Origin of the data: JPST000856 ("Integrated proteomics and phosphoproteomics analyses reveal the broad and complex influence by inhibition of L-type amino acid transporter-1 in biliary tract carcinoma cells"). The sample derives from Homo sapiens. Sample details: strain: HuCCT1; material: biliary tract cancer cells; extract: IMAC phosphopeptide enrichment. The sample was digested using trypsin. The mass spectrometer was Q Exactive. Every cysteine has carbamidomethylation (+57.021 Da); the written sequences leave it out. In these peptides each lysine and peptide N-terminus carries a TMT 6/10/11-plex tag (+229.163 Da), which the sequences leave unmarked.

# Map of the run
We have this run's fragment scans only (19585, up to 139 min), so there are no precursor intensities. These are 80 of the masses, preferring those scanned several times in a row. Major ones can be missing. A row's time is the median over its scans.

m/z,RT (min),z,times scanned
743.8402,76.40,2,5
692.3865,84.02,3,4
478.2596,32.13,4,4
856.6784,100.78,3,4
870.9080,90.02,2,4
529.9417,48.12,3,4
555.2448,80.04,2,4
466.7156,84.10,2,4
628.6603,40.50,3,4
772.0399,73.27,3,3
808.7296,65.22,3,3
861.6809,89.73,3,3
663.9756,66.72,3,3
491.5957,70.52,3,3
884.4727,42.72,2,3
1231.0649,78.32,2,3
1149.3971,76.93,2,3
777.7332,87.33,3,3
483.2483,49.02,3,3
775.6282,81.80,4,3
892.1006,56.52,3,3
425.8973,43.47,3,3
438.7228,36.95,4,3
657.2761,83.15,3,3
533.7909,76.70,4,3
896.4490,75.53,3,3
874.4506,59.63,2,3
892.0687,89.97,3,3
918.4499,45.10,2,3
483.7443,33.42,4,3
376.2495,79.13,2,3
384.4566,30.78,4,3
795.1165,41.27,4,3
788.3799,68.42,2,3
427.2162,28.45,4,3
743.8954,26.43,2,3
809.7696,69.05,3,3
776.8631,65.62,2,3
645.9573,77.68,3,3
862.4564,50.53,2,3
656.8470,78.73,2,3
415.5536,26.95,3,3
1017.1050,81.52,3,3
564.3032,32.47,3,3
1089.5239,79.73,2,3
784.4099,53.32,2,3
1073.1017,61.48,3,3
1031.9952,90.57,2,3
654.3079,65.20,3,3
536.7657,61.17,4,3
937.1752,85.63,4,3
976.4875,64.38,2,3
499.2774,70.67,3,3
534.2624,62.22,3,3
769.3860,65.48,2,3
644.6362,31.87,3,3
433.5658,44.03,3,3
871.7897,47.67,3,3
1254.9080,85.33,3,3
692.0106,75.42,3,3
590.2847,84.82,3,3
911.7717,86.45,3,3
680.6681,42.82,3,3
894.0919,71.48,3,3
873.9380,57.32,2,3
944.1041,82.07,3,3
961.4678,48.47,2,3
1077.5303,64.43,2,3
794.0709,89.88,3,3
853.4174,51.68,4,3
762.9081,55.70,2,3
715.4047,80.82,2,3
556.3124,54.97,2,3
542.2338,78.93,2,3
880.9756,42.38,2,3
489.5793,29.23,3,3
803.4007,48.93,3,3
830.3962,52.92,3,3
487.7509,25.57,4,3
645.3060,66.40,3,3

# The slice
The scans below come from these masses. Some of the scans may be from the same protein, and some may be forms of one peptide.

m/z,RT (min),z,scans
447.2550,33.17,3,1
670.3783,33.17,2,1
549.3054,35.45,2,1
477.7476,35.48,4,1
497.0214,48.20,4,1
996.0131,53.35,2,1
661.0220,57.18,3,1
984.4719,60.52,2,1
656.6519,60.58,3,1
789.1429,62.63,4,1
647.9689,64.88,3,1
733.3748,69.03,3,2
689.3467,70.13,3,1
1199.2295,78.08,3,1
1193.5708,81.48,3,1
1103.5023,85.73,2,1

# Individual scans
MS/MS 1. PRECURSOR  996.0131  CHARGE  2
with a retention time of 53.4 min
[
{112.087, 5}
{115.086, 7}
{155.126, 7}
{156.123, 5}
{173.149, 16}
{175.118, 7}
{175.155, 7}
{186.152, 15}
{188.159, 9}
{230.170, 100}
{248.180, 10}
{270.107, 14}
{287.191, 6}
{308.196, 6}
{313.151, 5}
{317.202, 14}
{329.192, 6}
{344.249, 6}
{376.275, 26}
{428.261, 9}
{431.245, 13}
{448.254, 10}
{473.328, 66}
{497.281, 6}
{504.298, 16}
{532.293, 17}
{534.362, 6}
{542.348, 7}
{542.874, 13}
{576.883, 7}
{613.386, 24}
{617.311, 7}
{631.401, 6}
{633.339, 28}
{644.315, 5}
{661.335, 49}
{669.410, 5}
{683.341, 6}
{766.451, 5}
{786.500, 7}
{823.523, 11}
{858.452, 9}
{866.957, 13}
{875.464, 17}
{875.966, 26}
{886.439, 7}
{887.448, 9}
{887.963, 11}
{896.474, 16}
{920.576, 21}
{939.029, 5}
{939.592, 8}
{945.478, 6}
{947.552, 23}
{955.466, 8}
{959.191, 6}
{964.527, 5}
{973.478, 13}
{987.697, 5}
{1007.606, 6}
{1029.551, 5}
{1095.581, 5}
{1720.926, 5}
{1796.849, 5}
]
Interpreted peaks: 376.28: y1 +K, 473.33: y2 +P, 317.20: b1 +S, 431.25: b2 +N, 532.29: b3 +T, 661.34: b4 +E, 886.44: b6 +PQ, 973.48: b7 +S, 542.35: y3-H3PO4, 613.39: y4-H3PO4, 823.52: y6-H3PO4, 920.58: y7-H3PO4, 1007.61: y8-H3PO4, 955.47: b7-H2O, 504.30: a3, 633.34: a4, 858.45: a6, 945.48: a7, 308.20: int. PPI, 313.15: int. PQS, 230.17: intact tag
Sequence: SNTEPQSPPIAS(+79.97)PK
Conf.: near certain

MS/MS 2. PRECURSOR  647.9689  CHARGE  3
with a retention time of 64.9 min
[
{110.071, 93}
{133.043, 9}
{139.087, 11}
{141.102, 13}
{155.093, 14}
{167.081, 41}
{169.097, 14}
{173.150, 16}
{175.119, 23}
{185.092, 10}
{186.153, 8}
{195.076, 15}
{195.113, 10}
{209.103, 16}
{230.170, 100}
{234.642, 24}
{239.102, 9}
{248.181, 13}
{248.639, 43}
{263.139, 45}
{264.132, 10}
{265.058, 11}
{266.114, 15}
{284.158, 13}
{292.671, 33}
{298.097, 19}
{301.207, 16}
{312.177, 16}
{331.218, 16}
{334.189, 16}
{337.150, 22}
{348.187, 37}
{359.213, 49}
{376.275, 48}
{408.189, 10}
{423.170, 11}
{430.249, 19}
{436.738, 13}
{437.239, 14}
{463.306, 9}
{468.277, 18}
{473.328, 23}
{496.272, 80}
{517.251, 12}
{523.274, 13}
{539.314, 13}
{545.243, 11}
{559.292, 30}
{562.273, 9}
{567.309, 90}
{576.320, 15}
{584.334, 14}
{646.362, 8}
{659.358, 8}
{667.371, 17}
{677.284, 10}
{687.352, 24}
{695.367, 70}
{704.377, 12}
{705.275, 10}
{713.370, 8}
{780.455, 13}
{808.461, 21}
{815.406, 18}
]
Interpreted peaks: 263.14: y2 +PF, 423.17: y3 +C, 359.21: b1 +E, 496.27: b2 +H, 248.64: b2²⁺, 567.31: b3 +A, 284.16: b3²⁺, 695.37: b4 +Q, 348.19: b4²⁺, 331.22: a1, 468.28: a2, 539.31: a3, 667.37: a4, 141.10: int. PA-CO, 169.10: int. PA, 209.10: int. HA, 265.06: int. PS(+79.97), 298.10: int. HC, 110.07: imm(H), 133.04: imm(C(cam)), 230.17: intact tag
Sequence: EHAQLPS(+79.97)PAAAHCPF
Conf.: near certain

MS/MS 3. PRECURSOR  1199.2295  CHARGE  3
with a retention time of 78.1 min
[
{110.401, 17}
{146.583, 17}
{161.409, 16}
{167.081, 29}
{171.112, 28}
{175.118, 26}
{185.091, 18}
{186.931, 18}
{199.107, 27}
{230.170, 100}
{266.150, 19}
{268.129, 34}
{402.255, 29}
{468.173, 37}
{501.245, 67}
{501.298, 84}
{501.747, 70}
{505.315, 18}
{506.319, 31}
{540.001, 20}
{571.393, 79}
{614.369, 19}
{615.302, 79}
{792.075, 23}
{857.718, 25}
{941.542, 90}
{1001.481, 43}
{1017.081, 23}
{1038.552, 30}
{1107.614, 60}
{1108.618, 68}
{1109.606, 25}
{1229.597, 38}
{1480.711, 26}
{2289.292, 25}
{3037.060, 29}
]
Interpreted peaks: 175.12: y1 +R, 571.39: y5, 941.54: y9, 501.30: b2 +RD, 1001.48: b7, 501.25: b7²⁺, 1229.60: b9 +IN(+0.98), 615.30: b9²⁺, 1107.61: y11-H2O, 167.08: int. PS-H2O, 171.11: int. LG, 185.09: int. PS, 199.11: int. TP, 230.17: intact tag, 501.75: b7²⁺ M+1, 1108.62: y11-H2O M+1
Sequence: RDPSSNDIN(+0.98)GGM(+15.99)EPT(+79.97)PSTVSTPSPSADLLGLR isolated at M+1
Conf.: toss-up

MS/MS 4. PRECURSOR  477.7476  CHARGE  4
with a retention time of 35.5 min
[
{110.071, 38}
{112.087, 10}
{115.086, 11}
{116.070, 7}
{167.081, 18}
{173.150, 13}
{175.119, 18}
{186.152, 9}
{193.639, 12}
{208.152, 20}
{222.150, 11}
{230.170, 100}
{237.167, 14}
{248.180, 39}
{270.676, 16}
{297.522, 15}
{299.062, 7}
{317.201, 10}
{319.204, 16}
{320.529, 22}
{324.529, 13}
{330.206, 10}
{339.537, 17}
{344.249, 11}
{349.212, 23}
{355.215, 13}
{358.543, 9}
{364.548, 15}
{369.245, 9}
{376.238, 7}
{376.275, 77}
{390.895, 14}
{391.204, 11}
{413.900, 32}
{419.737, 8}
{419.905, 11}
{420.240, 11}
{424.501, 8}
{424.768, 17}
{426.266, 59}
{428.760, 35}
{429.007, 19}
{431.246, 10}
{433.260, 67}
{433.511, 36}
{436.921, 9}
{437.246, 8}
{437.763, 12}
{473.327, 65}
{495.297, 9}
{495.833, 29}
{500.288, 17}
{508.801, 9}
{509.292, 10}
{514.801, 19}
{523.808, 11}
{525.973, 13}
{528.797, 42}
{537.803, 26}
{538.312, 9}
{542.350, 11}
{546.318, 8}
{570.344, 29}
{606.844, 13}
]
Interpreted peaks: 376.28: y1 +K, 473.33: y2 +P, 237.17: y2²⁺, 193.64: b1²⁺ +R, 222.15: b2²⁺ +G, 270.68: b3²⁺ +P, 319.20: b4²⁺ +P, 297.52: b6³⁺ +PR, 391.20: b9³⁺ +S(+79.97)GG, 542.35: y3-H3PO4, 426.27: b2-NH3, 508.80: b8-H3PO4²⁺, 112.09: imm(R-NH3), 230.17: intact tag
Sequence: RGPPPRS(+79.97)GGPS(+79.97)PK
Conf.: near certain

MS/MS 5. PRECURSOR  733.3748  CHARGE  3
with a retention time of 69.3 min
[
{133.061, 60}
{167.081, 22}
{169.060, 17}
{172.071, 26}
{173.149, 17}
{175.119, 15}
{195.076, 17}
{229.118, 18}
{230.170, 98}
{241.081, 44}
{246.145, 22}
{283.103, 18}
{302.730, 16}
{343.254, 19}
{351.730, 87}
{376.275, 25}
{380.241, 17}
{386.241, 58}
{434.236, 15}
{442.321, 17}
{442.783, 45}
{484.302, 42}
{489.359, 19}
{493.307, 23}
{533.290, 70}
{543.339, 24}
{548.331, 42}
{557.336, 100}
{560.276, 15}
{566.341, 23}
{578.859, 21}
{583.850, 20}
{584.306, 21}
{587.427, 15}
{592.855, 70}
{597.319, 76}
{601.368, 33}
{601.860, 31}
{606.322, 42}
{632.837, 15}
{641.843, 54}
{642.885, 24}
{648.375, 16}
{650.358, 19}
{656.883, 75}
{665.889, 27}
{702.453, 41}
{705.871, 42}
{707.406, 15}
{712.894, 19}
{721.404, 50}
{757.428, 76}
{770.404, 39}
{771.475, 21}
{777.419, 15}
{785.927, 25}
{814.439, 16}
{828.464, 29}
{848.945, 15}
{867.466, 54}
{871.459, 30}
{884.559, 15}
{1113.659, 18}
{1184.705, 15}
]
Interpreted peaks: 175.12: y1 +R, 560.28: y6, 867.47: y9 +PPL, 434.24: y9²⁺, 343.25: b1 +L, 442.32: b2 +V, 757.43: b5 +AED, 828.46: b6 +A, 230.17: intact tag
Sequence: LVAEDAPS(+79.97)PAAPPLSSGGPR
Conf.: very likely

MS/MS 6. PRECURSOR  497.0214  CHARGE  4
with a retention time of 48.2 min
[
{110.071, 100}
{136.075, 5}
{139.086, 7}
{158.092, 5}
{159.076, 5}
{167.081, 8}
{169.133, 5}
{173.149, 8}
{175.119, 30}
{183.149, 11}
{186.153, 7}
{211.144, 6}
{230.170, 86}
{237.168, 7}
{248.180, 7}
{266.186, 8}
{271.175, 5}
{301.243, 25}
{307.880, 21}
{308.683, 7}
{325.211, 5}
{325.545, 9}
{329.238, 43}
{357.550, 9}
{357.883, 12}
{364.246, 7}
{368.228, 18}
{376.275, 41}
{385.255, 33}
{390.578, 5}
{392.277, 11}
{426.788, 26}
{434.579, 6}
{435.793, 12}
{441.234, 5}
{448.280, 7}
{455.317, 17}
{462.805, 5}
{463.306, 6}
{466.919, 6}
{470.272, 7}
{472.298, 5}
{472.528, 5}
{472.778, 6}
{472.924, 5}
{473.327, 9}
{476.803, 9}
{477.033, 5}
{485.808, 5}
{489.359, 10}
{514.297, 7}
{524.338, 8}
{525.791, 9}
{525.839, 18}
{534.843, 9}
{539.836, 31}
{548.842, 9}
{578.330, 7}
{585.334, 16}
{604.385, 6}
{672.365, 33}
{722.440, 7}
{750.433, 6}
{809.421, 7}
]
Interpreted peaks: 175.12: y1 +R, 385.26: y3 +PI, 514.30: y4 +E, 585.33: y5 +A, 672.37: y6 +S, 809.42: y7 +H, 329.24: b1 +V, 392.28: b3²⁺ +PK, 158.09: y1-NH3, 271.18: y2-NH3, 368.23: y3-NH3, 426.79: b4-H3PO4²⁺, 539.84: b6-H3PO4²⁺, 301.24: a1, 472.53: p-H3PO4⁴⁺, 159.08: int. SA, 183.15: int. PI-CO, 211.14: int. PI, 455.32: int. PK, 110.07: imm(H), 230.17: intact tag, 472.78: p-H3PO4⁴⁺ M+1
Sequence: VPKS(+79.97)PEHSAEPIR
Conf.: near certain

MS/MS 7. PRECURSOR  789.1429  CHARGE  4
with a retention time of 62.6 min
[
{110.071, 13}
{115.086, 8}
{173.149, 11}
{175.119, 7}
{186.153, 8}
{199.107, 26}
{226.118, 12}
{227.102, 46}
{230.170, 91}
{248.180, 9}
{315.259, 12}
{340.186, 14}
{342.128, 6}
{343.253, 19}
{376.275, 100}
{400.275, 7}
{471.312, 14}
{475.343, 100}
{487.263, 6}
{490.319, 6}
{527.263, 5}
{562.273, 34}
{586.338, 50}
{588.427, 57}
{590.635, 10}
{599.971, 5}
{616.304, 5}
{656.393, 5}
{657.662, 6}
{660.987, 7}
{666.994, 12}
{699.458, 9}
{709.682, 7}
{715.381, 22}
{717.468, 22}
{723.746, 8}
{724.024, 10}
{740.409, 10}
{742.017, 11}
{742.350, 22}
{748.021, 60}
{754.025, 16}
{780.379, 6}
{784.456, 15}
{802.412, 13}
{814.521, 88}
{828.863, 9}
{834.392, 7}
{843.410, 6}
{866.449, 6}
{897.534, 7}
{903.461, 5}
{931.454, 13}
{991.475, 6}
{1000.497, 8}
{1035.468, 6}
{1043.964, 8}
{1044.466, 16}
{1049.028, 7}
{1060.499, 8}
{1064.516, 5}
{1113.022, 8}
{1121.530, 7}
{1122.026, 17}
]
Interpreted peaks: 376.28: y1 +K, 475.34: y2 +V, 588.43: y3 +I, 717.47: y4 +E, 814.52: y5 +P, 343.25: b1 +L, 400.28: b2 +G, 471.31: b3 +A, 586.34: b4 +D, 715.38: b5 +E, 802.41: b6 +S, 931.45: b7 +E, 1060.50: b8 +E, 699.46: y4-H2O, 1121.53: b20-H3PO4²⁺, 315.26: a1, 903.46: a7, 199.11: int. PE-CO, 227.10: int. PE, 340.19: int. PEI, 342.13: int. DPE, 230.17: intact tag, 1122.03: b20-H3PO4²⁺ M+1
Sequence: LGADESEEEGRRGSLS(+79.97)NAGDPEIVK
Conf.: toss-up
Also possible: LGADESEEEGRRGS(+79.97)LSNAGDPEIVK - toss-up
The peaks do not settle the modification site.

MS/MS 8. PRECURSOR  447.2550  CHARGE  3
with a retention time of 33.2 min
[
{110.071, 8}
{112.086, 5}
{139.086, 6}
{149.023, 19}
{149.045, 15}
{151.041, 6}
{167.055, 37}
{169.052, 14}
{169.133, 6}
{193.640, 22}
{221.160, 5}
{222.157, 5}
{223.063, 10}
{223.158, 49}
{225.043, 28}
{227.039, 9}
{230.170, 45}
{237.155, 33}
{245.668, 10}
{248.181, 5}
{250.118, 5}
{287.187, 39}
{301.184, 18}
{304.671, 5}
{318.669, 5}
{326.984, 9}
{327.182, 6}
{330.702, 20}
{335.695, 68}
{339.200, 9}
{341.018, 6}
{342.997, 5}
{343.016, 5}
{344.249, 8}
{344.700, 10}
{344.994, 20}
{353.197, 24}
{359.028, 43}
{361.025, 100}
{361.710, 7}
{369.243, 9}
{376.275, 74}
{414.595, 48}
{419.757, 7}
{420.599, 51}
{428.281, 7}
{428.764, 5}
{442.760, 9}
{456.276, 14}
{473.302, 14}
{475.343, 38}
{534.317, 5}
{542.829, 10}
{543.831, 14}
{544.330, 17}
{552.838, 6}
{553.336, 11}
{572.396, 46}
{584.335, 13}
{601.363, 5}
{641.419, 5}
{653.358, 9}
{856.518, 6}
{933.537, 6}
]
Interpreted peaks: 376.28: y1 +K, 475.34: y2 +V, 572.40: y3 +P, 193.64: b1²⁺ +R, 473.30: b2 +S, 237.16: b2²⁺, 601.36: b3 +Q, 301.18: b3²⁺, 641.42: y4-H3PO4, 456.28: b2-NH3, 584.34: b3-NH3, 335.70: b4-H3PO4²⁺, 414.60: p-H3PO4³⁺, 112.09: imm(R-NH3), 230.17: intact tag
Sequence: RSQS(+79.97)PVK
Conf.: near certain

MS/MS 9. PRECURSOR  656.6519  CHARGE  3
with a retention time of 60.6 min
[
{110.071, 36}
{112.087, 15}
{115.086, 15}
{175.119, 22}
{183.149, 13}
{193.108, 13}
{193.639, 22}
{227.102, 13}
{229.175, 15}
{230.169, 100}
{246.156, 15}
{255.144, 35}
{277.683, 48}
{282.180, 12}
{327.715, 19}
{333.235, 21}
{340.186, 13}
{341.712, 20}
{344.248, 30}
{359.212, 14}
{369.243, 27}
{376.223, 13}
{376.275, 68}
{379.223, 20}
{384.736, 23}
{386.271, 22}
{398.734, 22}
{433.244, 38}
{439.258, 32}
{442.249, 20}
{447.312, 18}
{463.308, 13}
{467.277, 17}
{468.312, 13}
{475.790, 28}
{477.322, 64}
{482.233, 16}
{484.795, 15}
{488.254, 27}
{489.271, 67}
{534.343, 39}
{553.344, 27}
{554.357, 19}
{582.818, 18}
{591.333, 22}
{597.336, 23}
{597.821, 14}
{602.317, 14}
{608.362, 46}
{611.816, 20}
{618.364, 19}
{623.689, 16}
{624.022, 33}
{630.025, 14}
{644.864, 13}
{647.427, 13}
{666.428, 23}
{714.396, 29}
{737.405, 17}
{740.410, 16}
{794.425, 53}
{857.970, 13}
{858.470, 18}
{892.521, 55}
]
Interpreted peaks: 376.28: y1 +K, 477.32: y2 +T, 608.36: y3 +M, 737.41: y4 +E, 794.43: y5 +G, 386.27: b1 +R, 193.64: b1²⁺, 591.33: y3-NH3, 468.31: b2-NH3, 554.36: b3-H3PO4, 277.68: b3-H3PO4²⁺, 341.71: b4-H3PO4²⁺, 398.73: b5-H3PO4²⁺, 482.23: b6-H3PO4²⁺, 112.09: imm(R-NH3), 230.17: intact tag
Sequence: RVS(+79.97)QNS(+79.97)LGEMTK
Conf.: near certain

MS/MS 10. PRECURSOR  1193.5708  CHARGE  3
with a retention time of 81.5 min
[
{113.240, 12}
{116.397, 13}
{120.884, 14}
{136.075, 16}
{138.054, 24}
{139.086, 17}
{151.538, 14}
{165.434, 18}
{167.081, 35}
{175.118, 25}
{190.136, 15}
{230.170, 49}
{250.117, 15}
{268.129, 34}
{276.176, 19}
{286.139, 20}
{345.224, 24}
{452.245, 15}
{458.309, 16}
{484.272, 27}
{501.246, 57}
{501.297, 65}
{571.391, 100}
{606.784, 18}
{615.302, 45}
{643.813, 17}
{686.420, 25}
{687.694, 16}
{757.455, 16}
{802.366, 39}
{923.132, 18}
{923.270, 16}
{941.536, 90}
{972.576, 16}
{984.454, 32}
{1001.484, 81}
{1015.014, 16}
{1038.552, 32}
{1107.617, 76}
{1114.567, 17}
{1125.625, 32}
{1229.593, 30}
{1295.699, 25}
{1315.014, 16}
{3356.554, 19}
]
Interpreted peaks: 175.12: y1 +R, 345.22: y3 +GL, 458.31: y4 +L, 571.39: y5 +L, 686.42: y6 +D, 757.46: y7 +A, 941.54: y9 +PS, 1125.63: y11 +PS, 501.30: b2 +RD, 1001.48: b7, 501.25: b7²⁺, 1114.57: b8 +I, 1229.59: b9 +N(+0.98), 615.30: b9²⁺, 643.81: b10²⁺ +G, 802.37: b13²⁺ +GME, 1107.62: y11-H2O, 1295.70: y13-H2O, 484.27: b2-NH3, 984.45: b7-NH3, 606.78: b9-NH3²⁺, 286.14: int. IN(+0.98)G, 230.17: intact tag
Sequence: RDPSSNDIN(+0.98)GGMEPT(+79.97)PSTVSTPSPSADLLGLR
Conf.: very likely

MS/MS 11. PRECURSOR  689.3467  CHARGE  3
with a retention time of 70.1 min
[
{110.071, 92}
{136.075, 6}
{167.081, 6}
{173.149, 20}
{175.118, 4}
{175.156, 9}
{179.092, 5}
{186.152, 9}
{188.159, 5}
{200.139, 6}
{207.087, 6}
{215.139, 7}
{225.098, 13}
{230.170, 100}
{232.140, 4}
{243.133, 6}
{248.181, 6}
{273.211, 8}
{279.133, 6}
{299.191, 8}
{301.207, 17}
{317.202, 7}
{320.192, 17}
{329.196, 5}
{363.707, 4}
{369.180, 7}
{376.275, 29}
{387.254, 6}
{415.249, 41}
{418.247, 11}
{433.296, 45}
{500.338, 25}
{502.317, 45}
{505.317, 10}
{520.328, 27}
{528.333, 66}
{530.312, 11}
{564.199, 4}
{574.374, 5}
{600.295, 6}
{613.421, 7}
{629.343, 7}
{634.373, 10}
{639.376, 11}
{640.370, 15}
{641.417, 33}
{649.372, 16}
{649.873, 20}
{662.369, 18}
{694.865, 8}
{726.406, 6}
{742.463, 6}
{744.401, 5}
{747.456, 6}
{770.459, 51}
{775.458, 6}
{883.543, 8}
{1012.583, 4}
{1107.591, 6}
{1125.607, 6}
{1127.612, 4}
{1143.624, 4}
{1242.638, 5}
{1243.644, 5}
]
Interpreted peaks: 376.28: y1 +K, 433.30: y2 +G, 600.30: y3 +S(+79.97), 369.18: y4²⁺ +H, 301.21: b1 +A, 415.25: b2 +N, 528.33: b3 +L, 641.42: b4 +I, 770.46: b5 +E, 883.54: b6 +L, 1012.58: b7 +E, 1127.61: b8 +D, 1242.64: b9 +D, 502.32: y3-H3PO4, 639.38: y4-H3PO4, 320.19: y4-H3PO4²⁺, 726.41: y5-H3PO4, 363.71: y5-H3PO4²⁺, 273.21: a1, 387.25: a2, 500.34: a3, 613.42: a4, 742.46: a5, 207.09: int. SH-H2O, 215.14: int. IE-CO, 225.10: int. SH, 243.13: int. IE, 110.07: imm(H), 230.17: intact tag, 1243.64: b9 M+1
Sequence: ANLIELEDDSHS(+79.97)GK
Conf.: near certain

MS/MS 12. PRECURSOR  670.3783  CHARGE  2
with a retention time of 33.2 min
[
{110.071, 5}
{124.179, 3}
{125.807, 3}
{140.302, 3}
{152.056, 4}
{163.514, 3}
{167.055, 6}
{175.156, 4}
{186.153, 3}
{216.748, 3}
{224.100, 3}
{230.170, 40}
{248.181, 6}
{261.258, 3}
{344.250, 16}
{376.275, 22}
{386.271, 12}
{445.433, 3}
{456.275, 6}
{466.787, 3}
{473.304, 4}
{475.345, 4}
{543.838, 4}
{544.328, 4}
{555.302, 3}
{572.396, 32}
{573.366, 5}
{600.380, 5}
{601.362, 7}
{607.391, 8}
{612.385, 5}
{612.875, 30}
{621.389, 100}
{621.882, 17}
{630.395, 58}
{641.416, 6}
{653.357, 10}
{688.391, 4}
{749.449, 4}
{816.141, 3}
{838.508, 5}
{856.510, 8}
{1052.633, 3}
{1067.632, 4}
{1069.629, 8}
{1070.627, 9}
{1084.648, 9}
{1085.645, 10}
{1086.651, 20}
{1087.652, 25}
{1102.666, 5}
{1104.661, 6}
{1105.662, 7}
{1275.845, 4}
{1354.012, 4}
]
Same neutral mass as scan 8, at another charge and at about the same time. Recurring here: that scan's b2, b3, y1, y2 and y3.
Interpreted peaks: 376.28: y1 +K, 475.35: y2 +V, 572.40: y3 +P, 386.27: b1 +R, 473.30: b2 +S, 601.36: b3 +Q, 641.42: y4-H3PO4, 856.51: y6-H3PO4, 456.28: b2-NH3, 573.37: a3, 621.39: p-H3PO4²⁺, 230.17: intact tag
Sequence: RSQS(+79.97)PVK
Conf.: near certain

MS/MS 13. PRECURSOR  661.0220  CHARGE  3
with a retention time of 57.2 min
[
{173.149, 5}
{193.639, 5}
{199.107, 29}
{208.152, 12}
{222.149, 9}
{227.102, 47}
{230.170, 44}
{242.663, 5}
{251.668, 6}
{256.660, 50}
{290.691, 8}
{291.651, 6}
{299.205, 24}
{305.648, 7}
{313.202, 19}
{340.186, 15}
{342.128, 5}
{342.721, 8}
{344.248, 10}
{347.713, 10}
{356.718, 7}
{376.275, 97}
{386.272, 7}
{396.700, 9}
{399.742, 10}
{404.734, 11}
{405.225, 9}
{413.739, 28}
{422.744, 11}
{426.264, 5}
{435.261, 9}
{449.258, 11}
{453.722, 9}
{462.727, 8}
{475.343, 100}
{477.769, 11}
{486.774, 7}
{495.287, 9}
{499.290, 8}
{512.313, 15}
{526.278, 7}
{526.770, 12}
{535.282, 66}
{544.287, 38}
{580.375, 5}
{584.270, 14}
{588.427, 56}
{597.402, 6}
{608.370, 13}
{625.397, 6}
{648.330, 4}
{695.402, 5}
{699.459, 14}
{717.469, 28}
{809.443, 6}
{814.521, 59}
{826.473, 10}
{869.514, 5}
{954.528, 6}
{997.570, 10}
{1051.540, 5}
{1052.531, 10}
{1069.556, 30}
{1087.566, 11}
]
Interpreted peaks: 376.28: y1 +K, 475.34: y2 +V, 588.43: y3 +I, 717.47: y4 +E, 814.52: y5 +P, 386.27: b1 +R, 193.64: b1²⁺, 222.15: b2²⁺ +G, 305.65: b3²⁺ +S(+79.97), 462.73: b6²⁺ +LSN, 584.27: b9²⁺ +AGD, 699.46: y4-H2O, 426.26: b2-NH3, 512.31: b3-H3PO4, 256.66: b3-H3PO4²⁺, 625.40: b4-H3PO4, 313.20: b4-H3PO4²⁺, 356.72: b5-H3PO4²⁺, 396.70: b5-H2O²⁺, 826.47: b6-H3PO4, 413.74: b6-H3PO4²⁺, 453.72: b6-H2O²⁺, 449.26: b7-H3PO4²⁺, 954.53: b8-H3PO4, 477.77: b8-H3PO4²⁺, 1069.56: b9-H3PO4, 535.28: b9-H3PO4²⁺, 648.33: b11-H3PO4²⁺, 199.11: int. PE-CO, 227.10: int. PE, 340.19: int. PEI, 342.13: int. DPE, 230.17: intact tag
Sequence: RGS(+79.97)LSNAGDPEIVK
Conf.: near certain

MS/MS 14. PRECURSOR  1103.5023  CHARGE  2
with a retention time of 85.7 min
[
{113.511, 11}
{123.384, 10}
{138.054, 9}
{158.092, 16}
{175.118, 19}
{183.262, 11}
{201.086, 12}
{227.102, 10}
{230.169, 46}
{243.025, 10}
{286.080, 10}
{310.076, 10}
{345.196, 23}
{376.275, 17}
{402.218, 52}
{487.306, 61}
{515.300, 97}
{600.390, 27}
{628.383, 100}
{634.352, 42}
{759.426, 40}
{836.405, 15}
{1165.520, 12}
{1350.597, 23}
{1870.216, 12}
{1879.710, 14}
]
Interpreted peaks: 175.12: y1 +R, 634.35: y6, 836.41: y8 +SD, 345.20: b1 +D, 402.22: b2 +G, 515.30: b3 +L, 628.38: b4 +L, 759.43: b5 +M, 158.09: y1-NH3, 1165.52: y11-H3PO4, 487.31: a3, 600.39: a4, 230.17: intact tag
Sequence: DGLLMPSMS(+79.97)ESDLTTSGR
Conf.: likely
Also possible: DGLLMPS(+79.97)MSESDLTTSGR - long shot
The peaks do not settle the modification site.

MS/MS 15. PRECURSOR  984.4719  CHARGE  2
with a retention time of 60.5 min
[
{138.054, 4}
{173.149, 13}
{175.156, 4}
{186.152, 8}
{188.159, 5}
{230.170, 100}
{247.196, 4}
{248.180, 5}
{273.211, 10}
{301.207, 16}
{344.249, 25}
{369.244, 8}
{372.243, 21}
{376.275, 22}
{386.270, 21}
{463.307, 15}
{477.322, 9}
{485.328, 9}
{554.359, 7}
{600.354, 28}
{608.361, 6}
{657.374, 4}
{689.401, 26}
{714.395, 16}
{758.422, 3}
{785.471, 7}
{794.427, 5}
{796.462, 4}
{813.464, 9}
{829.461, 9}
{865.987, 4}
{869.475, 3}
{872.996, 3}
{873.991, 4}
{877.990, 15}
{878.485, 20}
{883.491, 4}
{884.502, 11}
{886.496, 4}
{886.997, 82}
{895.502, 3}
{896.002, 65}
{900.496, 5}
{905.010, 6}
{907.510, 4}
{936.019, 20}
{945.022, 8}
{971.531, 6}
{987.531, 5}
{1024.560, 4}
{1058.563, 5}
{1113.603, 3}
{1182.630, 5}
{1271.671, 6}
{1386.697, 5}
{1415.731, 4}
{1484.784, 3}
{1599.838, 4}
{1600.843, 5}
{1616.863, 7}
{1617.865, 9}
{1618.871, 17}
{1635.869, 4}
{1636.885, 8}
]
The same neutral mass as scan 9, at another charge and at about the same time. Shared peaks include scan 9's b1, y1, y2, y3 and y5.
Interpreted peaks: 376.28: y1 +K, 477.32: y2 +T, 608.36: y3 +M, 794.43: y5 +GE, 907.51: y6 +L, 386.27: b1 +R, 554.36: b3-H3PO4, 796.46: b5-H3PO4, 230.17: intact tag
Sequence: RVS(+79.97)QNS(+79.97)LGEMTK
Conf.: very likely

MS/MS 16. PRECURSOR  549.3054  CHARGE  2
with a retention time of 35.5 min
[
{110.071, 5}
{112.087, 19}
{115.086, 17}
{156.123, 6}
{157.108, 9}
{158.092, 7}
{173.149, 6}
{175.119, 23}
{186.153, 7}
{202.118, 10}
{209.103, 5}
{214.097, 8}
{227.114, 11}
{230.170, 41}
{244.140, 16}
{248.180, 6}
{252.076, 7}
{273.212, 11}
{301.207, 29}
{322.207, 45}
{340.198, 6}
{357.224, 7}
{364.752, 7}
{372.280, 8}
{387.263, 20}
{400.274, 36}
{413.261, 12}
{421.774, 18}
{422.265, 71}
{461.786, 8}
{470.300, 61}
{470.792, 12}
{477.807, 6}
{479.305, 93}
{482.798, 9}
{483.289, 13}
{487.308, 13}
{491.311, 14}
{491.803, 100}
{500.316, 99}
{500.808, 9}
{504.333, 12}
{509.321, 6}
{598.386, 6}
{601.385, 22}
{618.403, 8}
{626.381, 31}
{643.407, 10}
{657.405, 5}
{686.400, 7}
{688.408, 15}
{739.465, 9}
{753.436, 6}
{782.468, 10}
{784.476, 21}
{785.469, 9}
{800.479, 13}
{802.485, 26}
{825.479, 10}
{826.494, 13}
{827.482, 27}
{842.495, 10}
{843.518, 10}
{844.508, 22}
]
Interpreted peaks: 175.12: y1 +R, 301.21: b1 +A, 400.27: b2 +V, 487.31: b3 +S, 643.41: b4 +R, 322.21: b4²⁺, 157.11: y1-H2O, 158.09: y1-NH3, 244.14: y2-H3PO4, 357.22: y3-H3PO4, 626.38: b4-NH3, 739.47: b5-NH3, 413.26: b6-H3PO4²⁺, 273.21: a1, 372.28: a2, 500.32: p-H3PO4²⁺, 112.09: imm(R-NH3), 230.17: intact tag
Sequence: AVSRLS(+79.97)R
Conf.: near certain

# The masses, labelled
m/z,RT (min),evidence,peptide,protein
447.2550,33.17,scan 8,RSQS(+79.97)PVK,PABIR2
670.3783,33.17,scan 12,RSQS(+79.97)PVK,PABIR2
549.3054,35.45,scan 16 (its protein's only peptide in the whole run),AVSRLS(+79.97)R,AP2A1 (or a close relative) (rests on one peptide)
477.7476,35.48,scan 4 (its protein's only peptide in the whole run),RGPPPRS(+79.97)GGPS(+79.97)PK,RBMXL1 (rests on one peptide)
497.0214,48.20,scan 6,VPKS(+79.97)PEHSAEPIR,KIDINS220
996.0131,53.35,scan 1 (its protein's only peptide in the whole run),SNTEPQSPPIAS(+79.97)PK,TMF1 (rests on one peptide)
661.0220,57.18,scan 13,RGS(+79.97)LSNAGDPEIVK,NRDC
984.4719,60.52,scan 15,RVS(+79.97)QNS(+79.97)LGEMTK,KIDINS220
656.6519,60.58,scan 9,RVS(+79.97)QNS(+79.97)LGEMTK,KIDINS220
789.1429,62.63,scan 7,LGADESEEEGRRGSLS(+79.97)NAGDPEIVK (site uncertain),NRDC
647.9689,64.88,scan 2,EHAQLPS(+79.97)PAAAHCPF,PTPN21
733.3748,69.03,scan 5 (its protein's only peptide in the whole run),LVAEDAPS(+79.97)PAAPPLSSGGPR,PDE8A (rests on one peptide)
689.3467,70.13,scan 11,ANLIELEDDSHS(+79.97)GK,KIDINS220
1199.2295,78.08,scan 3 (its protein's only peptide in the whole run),RDPSSNDIN(+0.98)GGM(+15.99)EPT(+79.97)PSTVSTPSPSADLLGLR isolated at M+1 (uncertain),"AP2A1, if the peptide is right (rests on one peptide)"
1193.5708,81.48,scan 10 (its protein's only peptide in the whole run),RDPSSNDIN(+0.98)GGMEPT(+79.97)PSTVSTPSPSADLLGLR,AP2A1 (rests on one peptide)
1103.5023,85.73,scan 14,DGLLMPSMS(+79.97)ESDLTTSGR (site uncertain),PTPN21

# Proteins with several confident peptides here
- Scans 2 and 14: 2 peptides of Tyrosine-protein phosphatase non-receptor type 21 (PTPN21, Q16825). These scans cover residues 498-512 and 789-806 of its 1174 residues.
- Scans 6, 9, 11 and 15: 3 peptides of Kinase D-interacting substrate of 220 kDa (KIDINS220, Q9ULH0). These scans cover residues 880-891, 1552-1564 and 1612-1625 of its 1771 residues.
- Scans 7 and 13: 2 peptides of Nardilysin (NRDC, O43847). These scans cover residues 81-105 of its 1151 residues.
- Scans 10 and 16: 2 peptides of AP-2 complex subunit alpha-1 (AP2A1, O95782). These scans cover residues 229-235 and 633-664 of its 977 residues. 1 of the peptides could also come from a close relative. Scan 3 may belong here too.